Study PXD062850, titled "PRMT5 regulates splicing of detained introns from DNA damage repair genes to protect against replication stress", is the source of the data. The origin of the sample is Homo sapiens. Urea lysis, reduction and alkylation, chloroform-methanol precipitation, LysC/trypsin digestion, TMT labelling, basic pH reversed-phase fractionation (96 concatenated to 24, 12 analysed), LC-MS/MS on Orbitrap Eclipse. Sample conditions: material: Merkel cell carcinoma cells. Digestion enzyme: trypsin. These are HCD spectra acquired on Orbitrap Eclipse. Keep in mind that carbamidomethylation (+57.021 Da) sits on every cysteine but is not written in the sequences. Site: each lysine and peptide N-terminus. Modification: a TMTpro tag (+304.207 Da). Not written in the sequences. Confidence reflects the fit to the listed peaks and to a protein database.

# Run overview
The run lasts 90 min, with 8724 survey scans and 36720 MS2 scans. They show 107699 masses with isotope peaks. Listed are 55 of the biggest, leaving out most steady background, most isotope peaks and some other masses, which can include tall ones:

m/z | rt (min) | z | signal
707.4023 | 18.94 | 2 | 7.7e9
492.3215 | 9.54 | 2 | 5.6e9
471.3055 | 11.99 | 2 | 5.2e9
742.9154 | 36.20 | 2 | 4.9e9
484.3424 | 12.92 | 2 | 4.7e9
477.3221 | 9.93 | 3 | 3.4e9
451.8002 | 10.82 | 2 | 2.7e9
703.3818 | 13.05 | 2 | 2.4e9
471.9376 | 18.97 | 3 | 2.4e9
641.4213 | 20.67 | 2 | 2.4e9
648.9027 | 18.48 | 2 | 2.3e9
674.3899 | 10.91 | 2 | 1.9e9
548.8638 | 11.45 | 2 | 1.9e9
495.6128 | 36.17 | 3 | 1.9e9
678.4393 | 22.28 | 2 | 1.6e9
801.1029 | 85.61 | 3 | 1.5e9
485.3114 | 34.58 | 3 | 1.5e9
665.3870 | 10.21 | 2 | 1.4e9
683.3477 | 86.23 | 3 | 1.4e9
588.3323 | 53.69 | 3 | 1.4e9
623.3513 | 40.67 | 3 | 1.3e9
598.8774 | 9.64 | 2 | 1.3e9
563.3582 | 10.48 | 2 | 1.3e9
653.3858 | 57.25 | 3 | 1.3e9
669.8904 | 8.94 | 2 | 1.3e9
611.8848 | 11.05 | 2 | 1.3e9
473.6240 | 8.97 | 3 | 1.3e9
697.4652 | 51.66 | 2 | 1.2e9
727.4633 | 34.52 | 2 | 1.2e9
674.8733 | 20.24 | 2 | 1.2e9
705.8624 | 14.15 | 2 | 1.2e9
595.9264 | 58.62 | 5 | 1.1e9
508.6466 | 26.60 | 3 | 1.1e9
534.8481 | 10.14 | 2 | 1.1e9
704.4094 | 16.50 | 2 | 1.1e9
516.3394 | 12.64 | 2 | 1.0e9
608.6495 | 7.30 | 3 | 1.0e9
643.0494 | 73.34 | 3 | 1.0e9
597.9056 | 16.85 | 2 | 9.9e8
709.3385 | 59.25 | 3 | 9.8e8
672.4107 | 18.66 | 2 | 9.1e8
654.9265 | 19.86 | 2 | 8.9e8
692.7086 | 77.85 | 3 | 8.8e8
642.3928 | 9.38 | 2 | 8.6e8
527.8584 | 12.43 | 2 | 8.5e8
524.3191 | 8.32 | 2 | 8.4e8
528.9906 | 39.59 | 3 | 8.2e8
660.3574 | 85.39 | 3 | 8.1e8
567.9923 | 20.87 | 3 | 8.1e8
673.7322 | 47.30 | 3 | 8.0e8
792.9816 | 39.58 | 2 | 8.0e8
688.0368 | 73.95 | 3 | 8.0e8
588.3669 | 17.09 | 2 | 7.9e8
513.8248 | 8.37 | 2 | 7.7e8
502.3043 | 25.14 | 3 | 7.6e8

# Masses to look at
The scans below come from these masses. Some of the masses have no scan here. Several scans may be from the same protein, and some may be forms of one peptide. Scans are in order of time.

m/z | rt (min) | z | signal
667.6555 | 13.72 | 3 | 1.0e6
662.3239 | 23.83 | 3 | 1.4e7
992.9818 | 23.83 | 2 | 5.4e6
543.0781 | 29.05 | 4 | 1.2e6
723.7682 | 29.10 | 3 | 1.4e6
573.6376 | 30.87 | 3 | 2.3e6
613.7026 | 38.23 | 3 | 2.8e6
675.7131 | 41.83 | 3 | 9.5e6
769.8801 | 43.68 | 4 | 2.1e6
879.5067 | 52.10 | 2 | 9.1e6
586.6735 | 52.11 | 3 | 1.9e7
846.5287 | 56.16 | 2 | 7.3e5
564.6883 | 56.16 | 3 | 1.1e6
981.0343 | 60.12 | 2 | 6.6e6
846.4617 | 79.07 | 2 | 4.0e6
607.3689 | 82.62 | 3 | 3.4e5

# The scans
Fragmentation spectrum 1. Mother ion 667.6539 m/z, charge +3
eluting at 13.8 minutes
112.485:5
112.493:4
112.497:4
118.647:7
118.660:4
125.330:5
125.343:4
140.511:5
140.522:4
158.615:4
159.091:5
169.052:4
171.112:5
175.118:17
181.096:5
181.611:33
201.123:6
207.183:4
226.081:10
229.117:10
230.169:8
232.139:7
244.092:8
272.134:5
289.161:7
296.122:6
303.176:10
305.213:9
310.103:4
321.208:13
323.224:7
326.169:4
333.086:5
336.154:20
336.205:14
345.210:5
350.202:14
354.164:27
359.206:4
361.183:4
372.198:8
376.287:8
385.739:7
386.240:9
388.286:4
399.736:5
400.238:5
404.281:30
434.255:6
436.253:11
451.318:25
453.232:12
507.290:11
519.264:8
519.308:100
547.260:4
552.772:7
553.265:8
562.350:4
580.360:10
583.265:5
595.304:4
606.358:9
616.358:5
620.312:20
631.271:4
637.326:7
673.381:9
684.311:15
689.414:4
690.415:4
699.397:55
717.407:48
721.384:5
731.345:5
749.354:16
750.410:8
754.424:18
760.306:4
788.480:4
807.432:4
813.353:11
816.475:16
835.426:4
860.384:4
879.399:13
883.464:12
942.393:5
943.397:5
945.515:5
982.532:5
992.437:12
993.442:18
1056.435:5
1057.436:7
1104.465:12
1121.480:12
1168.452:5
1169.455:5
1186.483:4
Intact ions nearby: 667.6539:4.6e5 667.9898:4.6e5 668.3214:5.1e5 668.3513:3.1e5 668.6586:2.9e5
Top candidate: VDPTVENEETFM[Oxidation]NR
Estimated confidence: 99%
Ion assignments: {"175.118": "y1", "272.134": "y2-NH3", "289.161": "y2", "305.213": "tag ion", "372.198": "y3-CH4SO", "376.287": "a1", "404.281": "b1", "519.264": "y4-CH4SO", "519.308": "b2", "583.265": "y4", "616.358": "b3", "620.312": "y5-CH4SO", "684.311": "y5", "689.414": "a4", "699.397": "b4-H2O", "717.407": "b4", "749.354": "y6-CH4SO", "788.480": "a5", "813.353": "y6", "816.475": "b5", "942.393": "y7", "943.397": "y7 M+1", "945.515": "b6", "992.437": "y8-CH4SO", "1056.435": "y8", "1121.480": "y9-CH4SO", "1168.452": "y9-NH3", "1169.455": "y9-NH3 M+1"}

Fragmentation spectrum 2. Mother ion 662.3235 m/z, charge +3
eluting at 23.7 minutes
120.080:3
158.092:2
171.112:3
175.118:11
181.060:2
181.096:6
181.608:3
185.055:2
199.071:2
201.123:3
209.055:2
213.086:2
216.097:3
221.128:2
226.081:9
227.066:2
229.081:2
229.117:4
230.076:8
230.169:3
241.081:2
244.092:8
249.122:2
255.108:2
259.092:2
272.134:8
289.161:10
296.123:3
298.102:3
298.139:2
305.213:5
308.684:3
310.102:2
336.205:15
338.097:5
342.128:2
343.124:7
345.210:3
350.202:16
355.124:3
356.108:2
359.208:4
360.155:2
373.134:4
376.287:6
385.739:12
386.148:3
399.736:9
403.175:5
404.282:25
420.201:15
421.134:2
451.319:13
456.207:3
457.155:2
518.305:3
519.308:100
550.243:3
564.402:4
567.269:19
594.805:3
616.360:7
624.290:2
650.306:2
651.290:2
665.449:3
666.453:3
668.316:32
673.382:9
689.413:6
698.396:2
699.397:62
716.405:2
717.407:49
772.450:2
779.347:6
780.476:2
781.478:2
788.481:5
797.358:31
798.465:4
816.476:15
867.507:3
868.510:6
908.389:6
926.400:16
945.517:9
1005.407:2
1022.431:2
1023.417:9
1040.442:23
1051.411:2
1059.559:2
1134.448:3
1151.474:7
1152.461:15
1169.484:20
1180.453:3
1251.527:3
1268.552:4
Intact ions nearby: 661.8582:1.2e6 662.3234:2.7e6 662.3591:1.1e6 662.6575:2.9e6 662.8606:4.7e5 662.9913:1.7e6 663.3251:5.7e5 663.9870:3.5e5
Compared with scan 1, this peptide measures about 15.99 Da lighter. The peaks in common include scan 1's b1, b2, b3, b4, b5, b6, y1 and y2. Shifted by that mass: scan 1's y4 to 567.269, y5 to 668.316, y6 to 797.358, y7 to 926.400, y8 to 1040.442.
Top candidate: VDPTVENEETFMNR
Estimated confidence: 99%
Ion assignments: {"120.080": "imm. F", "158.092": "y1-NH3", "175.118": "y1", "201.123": "int. TV", "213.086": "int. DP", "216.097": "int. EN-CO", "221.128": "int. TF-CO", "226.081": "int. EN-H2O", "229.117": "int. VE", "241.081": "int. EE-H2O", "244.092": "int. EN", "249.122": "int. TF", "259.092": "int. EE", "272.134": "y2-NH3", "289.161": "y2", "305.213": "tag ion", "355.124": "int. ENE-H2O", "373.134": "int. ENE", "376.287": "a1", "403.175": "y3-NH3", "404.282": "b1", "420.201": "y3", "519.308": "b2", "550.243": "y4-NH3", "567.269": "y4", "616.360": "b3", "650.306": "y5-H2O", "651.290": "y5-NH3", "668.316": "y5", "689.413": "a4", "699.397": "b4-H2O", "717.407": "b4", "779.347": "y6-H2O", "788.481": "a5", "797.358": "y6", "798.465": "b5-H2O", "816.476": "b5", "908.389": "y7-H2O", "926.400": "y7", "945.517": "b6", "1022.431": "y8-H2O", "1023.417": "y8-NH3", "1040.442": "y8", "1059.559": "b7", "1151.474": "y9-H2O", "1152.461": "y9-NH3", "1169.484": "y9", "1251.527": "y10-NH3", "1268.552": "y10"}

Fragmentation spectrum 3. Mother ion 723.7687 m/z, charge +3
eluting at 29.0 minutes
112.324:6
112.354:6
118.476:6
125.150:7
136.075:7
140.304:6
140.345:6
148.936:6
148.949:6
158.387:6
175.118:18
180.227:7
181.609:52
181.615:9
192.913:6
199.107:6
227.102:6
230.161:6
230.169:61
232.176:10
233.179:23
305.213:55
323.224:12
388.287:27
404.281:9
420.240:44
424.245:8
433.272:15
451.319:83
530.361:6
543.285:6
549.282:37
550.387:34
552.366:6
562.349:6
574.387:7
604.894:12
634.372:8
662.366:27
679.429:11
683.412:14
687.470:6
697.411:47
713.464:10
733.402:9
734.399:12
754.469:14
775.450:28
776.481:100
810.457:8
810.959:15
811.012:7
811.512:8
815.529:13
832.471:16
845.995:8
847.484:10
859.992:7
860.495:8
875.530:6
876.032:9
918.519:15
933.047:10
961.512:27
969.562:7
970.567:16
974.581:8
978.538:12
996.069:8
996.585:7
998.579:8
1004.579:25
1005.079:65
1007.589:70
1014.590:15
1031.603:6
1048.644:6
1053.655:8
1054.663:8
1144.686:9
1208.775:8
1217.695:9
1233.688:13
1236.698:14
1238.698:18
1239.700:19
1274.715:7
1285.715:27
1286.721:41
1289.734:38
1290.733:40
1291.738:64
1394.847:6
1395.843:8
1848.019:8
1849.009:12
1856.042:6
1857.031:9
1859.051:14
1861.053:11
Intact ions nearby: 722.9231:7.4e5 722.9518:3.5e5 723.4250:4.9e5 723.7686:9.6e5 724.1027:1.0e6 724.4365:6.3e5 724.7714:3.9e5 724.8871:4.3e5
Top candidate: DELLGEKPEVK
Estimated confidence: 99%
Ion assignments: {"305.213": "tag ion", "420.240": "b1", "451.319": "y1", "549.282": "b2", "550.387": "y2", "604.894": "y5 2+", "634.372": "a3", "662.366": "b3", "679.429": "y3", "697.411": "b7 2+", "754.469": "y8 2+", "775.450": "b4", "776.481": "y4", "810.457": "b9 2+", "810.959": "b9 2+ M+1", "811.012": "y9 2+", "811.512": "y9 2+ M+1", "832.471": "b5", "859.992": "b10 2+", "860.495": "b10 2+ M+1", "875.530": "y10 2+", "876.032": "y10 2+ M+1", "961.512": "b6", "1208.775": "y5", "1394.847": "y7", "1395.843": "y7 M+1"}

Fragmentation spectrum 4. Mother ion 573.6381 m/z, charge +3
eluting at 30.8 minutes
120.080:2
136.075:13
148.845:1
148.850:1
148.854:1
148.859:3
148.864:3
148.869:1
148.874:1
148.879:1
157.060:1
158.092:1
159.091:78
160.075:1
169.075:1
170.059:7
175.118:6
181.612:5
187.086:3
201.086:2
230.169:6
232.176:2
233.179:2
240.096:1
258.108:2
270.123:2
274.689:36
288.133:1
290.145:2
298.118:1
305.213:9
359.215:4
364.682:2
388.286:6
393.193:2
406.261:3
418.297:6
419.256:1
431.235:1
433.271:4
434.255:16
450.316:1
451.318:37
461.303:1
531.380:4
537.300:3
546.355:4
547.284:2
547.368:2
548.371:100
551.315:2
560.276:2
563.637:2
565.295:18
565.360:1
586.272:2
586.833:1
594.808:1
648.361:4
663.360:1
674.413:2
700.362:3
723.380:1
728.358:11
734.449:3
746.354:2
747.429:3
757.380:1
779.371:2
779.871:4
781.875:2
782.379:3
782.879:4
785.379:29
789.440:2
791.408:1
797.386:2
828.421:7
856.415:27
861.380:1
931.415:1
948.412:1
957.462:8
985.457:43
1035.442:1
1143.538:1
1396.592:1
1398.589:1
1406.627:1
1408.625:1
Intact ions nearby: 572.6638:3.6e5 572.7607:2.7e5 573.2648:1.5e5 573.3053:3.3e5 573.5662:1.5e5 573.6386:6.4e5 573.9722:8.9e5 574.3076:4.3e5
Top candidate: EMYGAEWPK
Estimated confidence: 99%
Ion assignments: {"136.075": "imm. Y", "159.091": "imm. W", "201.086": "int. AE", "240.096": "int. GAE-H2O", "258.108": "int. GAE", "274.689": "y2 2+", "305.213": "tag ion", "359.215": "y3-NH3 2+", "406.261": "a1", "434.255": "b1", "451.318": "y1", "537.300": "a2", "547.284": "b2-H2O", "548.371": "y2", "565.295": "b2", "700.362": "a3", "728.358": "b3", "734.449": "y3", "757.380": "a4", "785.379": "b4", "828.421": "a5", "856.415": "b5", "957.462": "a6", "985.457": "b6"}

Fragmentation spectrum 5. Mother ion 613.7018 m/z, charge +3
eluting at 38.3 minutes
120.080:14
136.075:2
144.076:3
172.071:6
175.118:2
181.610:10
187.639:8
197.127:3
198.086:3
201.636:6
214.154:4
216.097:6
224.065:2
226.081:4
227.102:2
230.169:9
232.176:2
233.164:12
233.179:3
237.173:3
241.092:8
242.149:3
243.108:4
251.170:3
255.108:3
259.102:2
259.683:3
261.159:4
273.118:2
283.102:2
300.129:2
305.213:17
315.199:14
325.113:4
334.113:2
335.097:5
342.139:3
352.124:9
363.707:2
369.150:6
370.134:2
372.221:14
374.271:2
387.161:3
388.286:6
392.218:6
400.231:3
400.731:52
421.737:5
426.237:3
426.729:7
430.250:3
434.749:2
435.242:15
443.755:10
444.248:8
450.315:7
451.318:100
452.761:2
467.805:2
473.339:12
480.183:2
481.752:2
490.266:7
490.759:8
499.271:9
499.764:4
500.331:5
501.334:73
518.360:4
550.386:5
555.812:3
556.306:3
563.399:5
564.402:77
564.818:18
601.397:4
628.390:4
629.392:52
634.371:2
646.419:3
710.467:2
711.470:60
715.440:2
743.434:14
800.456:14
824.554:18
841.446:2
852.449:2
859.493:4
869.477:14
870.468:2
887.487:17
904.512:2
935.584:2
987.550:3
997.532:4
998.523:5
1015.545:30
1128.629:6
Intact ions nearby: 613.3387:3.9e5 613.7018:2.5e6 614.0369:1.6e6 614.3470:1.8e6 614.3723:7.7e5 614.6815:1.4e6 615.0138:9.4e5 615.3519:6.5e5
Top candidate: PVQNGSQLFIK
Estimated confidence: 99%
Ion assignments: {"120.080": "imm. F", "144.076": "int. NG-CO", "172.071": "int. NG", "198.086": "int. SQ-H2O", "214.154": "int. QL-CO", "216.097": "int. SQ", "233.164": "int. LF-CO", "241.092": "int. NGS-H2O", "242.149": "int. QL", "243.108": "int. QN", "255.108": "int. GSQ-H2O", "259.102": "int. NGS", "261.159": "int. LF", "273.118": "int. GSQ", "300.129": "int. QNG", "305.213": "tag ion", "374.271": "a1", "387.161": "int. QNGS", "451.318": "y1", "473.339": "a2", "501.334": "b2", "564.402": "y2", "601.397": "a3", "629.392": "b3", "711.470": "y3", "715.440": "a4", "743.434": "b4", "800.456": "b5", "824.554": "y4", "859.493": "a6", "869.477": "b6-H2O", "870.468": "b6-NH3", "887.487": "b6", "935.584": "y5-NH3", "987.550": "a7", "997.532": "b7-H2O", "998.523": "b7-NH3", "1015.545": "b7", "1128.629": "b8"}

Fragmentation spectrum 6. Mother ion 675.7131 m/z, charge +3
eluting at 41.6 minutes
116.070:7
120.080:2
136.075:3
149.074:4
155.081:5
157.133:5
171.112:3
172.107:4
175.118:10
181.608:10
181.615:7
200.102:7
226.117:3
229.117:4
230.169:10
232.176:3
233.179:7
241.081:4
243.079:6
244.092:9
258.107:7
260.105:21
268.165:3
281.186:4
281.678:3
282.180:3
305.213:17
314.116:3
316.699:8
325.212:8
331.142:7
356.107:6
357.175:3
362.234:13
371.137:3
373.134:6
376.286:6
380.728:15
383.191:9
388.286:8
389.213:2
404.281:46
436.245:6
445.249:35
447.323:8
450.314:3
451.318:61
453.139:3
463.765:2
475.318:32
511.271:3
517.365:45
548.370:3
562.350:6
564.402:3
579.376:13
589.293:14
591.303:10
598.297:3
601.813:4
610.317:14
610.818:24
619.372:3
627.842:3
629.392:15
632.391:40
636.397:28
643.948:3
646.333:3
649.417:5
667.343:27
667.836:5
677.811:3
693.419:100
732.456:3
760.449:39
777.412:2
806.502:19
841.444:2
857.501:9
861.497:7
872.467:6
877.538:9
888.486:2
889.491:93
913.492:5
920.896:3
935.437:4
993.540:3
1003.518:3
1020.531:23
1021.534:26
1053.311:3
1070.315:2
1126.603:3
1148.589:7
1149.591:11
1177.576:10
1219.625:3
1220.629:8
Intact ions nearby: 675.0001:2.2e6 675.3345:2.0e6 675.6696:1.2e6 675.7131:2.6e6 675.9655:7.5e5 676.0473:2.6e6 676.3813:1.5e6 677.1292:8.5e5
Top candidate: VIDQEMQAIGGQK
Estimated confidence: 99%
Ion assignments: {"171.112": "int. IG", "172.107": "int. QA-CO", "200.102": "int. QA", "229.117": "int. ID", "244.092": "int. DQ", "258.107": "int. QE", "260.105": "int. MQ", "281.678": "y2-NH3 2+", "305.213": "tag ion", "331.142": "int. MQA", "357.175": "int. IDQ", "373.134": "int. DQE", "376.286": "a1", "404.281": "b1", "451.318": "y1", "517.365": "b2", "562.350": "y2-NH3", "579.376": "y2", "619.372": "y3-NH3", "632.391": "b3", "636.397": "y3", "693.419": "y4", "732.456": "a4", "760.449": "b4", "806.502": "y5", "861.497": "a5", "872.467": "b5-NH3", "877.538": "y6", "889.491": "b5", "1020.531": "b6", "1021.534": "b6 M+1", "1148.589": "b7", "1219.625": "b8"}

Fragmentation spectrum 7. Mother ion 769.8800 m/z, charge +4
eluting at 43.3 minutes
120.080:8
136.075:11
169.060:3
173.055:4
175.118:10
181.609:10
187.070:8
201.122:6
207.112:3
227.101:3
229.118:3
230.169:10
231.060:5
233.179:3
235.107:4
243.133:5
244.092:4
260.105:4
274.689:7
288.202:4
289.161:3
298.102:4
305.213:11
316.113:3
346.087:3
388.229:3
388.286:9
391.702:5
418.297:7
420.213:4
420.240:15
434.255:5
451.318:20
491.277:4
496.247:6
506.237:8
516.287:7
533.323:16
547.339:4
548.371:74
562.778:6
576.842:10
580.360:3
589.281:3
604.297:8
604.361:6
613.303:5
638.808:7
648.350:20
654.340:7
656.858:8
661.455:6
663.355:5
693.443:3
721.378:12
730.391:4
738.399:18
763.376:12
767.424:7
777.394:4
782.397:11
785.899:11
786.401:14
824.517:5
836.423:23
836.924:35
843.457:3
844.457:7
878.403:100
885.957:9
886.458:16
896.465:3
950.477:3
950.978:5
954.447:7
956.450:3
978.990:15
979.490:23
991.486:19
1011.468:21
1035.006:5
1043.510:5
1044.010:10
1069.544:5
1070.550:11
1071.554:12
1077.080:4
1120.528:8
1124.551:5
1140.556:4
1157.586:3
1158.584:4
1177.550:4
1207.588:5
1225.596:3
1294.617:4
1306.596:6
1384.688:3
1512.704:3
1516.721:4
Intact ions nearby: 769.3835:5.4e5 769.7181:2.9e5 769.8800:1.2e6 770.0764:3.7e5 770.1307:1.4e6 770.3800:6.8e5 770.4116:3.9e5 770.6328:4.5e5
Top candidate: DIDDDLEGEVTEECGKFGAVNR
Estimated confidence: 99%
Ion assignments: {"120.080": "imm. F", "175.118": "y1", "289.161": "y2", "298.102": "int. EGE-H2O", "305.213": "tag ion", "316.113": "int. EGE", "346.087": "int. DDD", "388.229": "y3", "420.240": "b1", "516.287": "y5", "533.323": "b2", "576.842": "y8 2+", "648.350": "b3", "656.858": "y9 2+", "663.355": "y6", "721.378": "y10 2+", "763.376": "b4", "785.899": "y11 2+", "786.401": "y11 2+ M+1", "836.423": "y12 2+", "836.924": "y12 2+ M+1", "878.403": "b5", "885.957": "y13 2+", "886.458": "y13 2+ M+1", "950.477": "y14 2+", "950.978": "y14 2+ M+1", "978.990": "y15 2+", "979.490": "y15 2+ M+1", "991.486": "b6", "1035.006": "y16-NH3 2+", "1043.510": "y16 2+", "1044.010": "y16 2+ M+1", "1120.528": "b7", "1177.550": "b8", "1306.596": "b9"}

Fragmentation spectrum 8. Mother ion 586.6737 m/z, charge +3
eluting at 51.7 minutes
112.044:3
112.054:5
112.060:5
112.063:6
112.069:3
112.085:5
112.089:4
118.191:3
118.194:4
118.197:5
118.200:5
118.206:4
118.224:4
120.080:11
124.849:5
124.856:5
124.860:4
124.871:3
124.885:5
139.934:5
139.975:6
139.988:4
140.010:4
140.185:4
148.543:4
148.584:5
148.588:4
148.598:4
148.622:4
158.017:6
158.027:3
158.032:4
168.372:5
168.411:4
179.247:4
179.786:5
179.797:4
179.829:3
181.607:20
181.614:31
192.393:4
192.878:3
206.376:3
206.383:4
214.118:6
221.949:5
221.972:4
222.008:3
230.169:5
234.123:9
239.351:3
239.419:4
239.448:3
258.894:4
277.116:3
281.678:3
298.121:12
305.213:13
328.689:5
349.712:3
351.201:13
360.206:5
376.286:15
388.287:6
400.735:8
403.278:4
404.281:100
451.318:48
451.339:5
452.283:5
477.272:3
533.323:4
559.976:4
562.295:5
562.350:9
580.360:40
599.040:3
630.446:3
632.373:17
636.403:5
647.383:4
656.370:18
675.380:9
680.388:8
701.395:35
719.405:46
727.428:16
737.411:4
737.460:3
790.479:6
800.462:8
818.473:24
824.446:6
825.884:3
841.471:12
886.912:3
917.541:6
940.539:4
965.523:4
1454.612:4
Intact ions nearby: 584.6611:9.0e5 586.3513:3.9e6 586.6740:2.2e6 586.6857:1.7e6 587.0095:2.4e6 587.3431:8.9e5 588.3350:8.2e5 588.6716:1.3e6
Top candidate: VPMSVVNFEK
Estimated confidence: 99%
Ion assignments: {"120.080": "imm. F", "214.118": "int. VN", "277.116": "int. FE", "281.678": "y2-H2O 2+", "305.213": "tag ion", "376.286": "a1", "404.281": "b1", "451.318": "y1", "562.350": "y2-H2O", "580.360": "y2", "632.373": "b3", "701.395": "b4-H2O", "719.405": "b4", "727.428": "y3", "790.479": "a5", "800.462": "b5-H2O", "818.473": "b5", "824.446": "y4-NH3", "841.471": "y4", "917.541": "b6", "940.539": "y5"}

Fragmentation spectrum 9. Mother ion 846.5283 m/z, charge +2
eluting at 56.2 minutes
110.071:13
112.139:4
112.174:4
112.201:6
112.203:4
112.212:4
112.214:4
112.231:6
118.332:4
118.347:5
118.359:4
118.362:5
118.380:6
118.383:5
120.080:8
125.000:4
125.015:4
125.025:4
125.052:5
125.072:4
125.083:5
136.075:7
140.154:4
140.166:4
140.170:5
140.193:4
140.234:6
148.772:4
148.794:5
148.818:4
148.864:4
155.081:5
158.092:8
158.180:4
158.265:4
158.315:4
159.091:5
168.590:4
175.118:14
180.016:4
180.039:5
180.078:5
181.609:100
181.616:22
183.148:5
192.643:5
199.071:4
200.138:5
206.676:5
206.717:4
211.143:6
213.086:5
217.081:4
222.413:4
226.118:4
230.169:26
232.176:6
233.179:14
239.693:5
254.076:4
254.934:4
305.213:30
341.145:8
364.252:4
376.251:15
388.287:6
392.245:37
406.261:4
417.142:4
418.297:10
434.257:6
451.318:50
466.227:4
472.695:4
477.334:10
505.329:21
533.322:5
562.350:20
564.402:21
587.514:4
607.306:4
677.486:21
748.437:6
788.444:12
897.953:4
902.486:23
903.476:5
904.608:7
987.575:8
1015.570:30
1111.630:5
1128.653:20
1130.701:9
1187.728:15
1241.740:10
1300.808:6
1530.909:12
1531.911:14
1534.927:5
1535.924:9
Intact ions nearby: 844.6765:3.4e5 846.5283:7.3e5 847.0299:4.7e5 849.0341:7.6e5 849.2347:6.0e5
Top candidate: SLGPENLLLK
Estimated confidence: 99%
Ion assignments: {"305.213": "tag ion", "341.145": "int. PEN", "364.252": "a1", "392.245": "b1", "451.318": "y1", "477.334": "a2", "505.329": "b2", "562.350": "b3", "564.402": "y2", "677.486": "y3", "788.444": "b5", "902.486": "b6", "904.608": "y5", "987.575": "a7", "1015.570": "b7", "1111.630": "b8-NH3", "1128.653": "b8", "1130.701": "y7", "1187.728": "y8", "1241.740": "b9", "1300.808": "y9"}

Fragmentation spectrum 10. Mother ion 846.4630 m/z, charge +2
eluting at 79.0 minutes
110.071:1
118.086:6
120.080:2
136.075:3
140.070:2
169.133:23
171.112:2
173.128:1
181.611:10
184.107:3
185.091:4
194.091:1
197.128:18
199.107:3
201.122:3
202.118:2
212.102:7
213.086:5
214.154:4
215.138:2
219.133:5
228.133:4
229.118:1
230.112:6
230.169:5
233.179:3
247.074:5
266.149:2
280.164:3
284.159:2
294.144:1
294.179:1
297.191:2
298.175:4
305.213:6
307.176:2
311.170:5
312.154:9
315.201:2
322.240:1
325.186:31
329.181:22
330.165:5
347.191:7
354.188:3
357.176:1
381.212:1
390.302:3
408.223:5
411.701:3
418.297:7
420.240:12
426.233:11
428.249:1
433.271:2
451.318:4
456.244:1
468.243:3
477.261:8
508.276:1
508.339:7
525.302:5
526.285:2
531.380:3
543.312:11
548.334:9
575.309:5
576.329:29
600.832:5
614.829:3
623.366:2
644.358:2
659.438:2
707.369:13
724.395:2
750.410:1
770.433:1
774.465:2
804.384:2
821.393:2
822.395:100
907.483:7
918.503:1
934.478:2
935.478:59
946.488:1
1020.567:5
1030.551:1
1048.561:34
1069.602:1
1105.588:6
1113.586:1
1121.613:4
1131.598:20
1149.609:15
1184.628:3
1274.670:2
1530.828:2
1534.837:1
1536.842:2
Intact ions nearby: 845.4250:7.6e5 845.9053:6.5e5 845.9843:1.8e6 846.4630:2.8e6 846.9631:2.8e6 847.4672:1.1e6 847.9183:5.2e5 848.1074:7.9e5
Top candidate: DGVMDLLTPVQTV
Estimated confidence: 99%
Ion assignments: {"118.086": "y1", "169.133": "int. PV-CO", "171.112": "int. TP-CO", "197.128": "int. PV", "199.107": "int. TP", "201.122": "y2-H2O", "202.118": "int. QT-CO", "212.102": "int. QT-H2O", "215.138": "int. LT", "219.133": "y2", "228.133": "int. VQ", "229.118": "int. DL", "230.112": "int. QT", "247.074": "int. MD", "280.164": "int. TPV-H2O", "298.175": "int. TPV", "305.213": "tag ion", "325.186": "int. PVQ", "329.181": "y3-H2O", "330.165": "y3-NH3", "347.191": "y3", "420.240": "b1", "426.233": "int. TPVQ", "428.249": "y4-H2O", "477.261": "b2", "525.302": "y5-H2O", "526.285": "y5-NH3", "543.312": "y5", "548.334": "a3", "576.329": "b3", "644.358": "y6", "707.369": "b4", "804.384": "b5-H2O", "822.395": "b5", "907.483": "a6", "935.478": "b6", "1020.567": "a7", "1030.551": "b7-H2O", "1048.561": "b7", "1121.613": "a8", "1131.598": "b8-H2O", "1149.609": "b8"}

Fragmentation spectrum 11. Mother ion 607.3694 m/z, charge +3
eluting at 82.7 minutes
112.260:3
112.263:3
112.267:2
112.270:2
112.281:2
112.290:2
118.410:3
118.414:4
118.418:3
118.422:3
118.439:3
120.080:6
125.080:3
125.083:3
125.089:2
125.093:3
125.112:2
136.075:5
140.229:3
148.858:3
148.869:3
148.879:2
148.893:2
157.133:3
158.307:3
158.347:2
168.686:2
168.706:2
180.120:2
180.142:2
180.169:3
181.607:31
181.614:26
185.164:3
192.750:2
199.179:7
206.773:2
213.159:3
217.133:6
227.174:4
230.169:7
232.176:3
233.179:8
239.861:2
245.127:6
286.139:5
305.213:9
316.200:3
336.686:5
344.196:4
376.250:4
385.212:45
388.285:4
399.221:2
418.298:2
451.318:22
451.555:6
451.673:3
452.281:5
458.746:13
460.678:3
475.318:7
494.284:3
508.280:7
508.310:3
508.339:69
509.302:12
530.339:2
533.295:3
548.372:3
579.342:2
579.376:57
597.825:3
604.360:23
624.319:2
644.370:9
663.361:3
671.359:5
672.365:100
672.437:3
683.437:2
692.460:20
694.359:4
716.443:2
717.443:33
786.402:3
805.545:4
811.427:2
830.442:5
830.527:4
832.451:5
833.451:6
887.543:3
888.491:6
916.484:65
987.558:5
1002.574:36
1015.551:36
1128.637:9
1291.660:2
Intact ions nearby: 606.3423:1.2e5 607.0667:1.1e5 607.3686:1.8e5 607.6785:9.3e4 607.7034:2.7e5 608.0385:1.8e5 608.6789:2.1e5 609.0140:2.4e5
Top candidate: FGYPFVIIAGK
Estimated confidence: 99%
Ion assignments: {"120.080": "imm. F", "136.075": "imm. Y", "185.164": "int. VI-CO", "199.179": "int. II-CO", "213.159": "int. VI", "217.133": "int. PF-CO", "227.174": "int. II", "245.127": "int. PF", "305.213": "tag ion", "344.196": "int. PFV", "451.318": "y1", "452.281": "b1", "508.339": "y2", "509.302": "b2", "579.376": "y3", "644.370": "a3", "672.365": "b3", "692.460": "y4", "805.545": "y5", "888.491": "a5", "916.484": "b5", "987.558": "a6", "1015.551": "b6", "1128.637": "b7"}

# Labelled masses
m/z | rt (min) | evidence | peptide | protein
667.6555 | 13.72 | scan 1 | VDPTVENEETFM[Oxidation]NR | MORF4L1
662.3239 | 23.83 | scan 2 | VDPTVENEETFMNR | MORF4L1
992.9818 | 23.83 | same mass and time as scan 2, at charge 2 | VDPTVENEETFMNR | MORF4L1
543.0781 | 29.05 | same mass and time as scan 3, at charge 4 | DELLGEKPEVK | NFIC
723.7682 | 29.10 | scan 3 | DELLGEKPEVK | NFIC
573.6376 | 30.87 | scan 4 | EMYGAEWPK | GLTP
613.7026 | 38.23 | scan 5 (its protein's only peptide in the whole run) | PVQNGSQLFIK | PHF2 (rests on one peptide)
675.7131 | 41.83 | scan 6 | VIDQEMQAIGGQK | PARS2
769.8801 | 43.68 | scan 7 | DIDDDLEGEVTEECGKFGAVNR | PUF60
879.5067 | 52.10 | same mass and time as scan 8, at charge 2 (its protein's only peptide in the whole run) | VPMSVVNFEK | MRPL9 (rests on one peptide)
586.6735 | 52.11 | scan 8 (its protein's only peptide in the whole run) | VPMSVVNFEK | MRPL9 (rests on one peptide)
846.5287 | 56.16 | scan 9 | SLGPENLLLK | ATP11C
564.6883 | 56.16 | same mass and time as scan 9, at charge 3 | SLGPENLLLK | ATP11C
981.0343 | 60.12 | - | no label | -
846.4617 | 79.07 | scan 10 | DGVMDLLTPVQTV | PARS2
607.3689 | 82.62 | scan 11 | FGYPFVIIAGK | PARS2

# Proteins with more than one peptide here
- Scans 6, 10 and 11: 3 peptides of Probable proline--tRNA ligase, mitochondrial (PARS2, Q7L3T8). These scans cover residues 104-116, 428-438 and 463-475 of its 475 residues.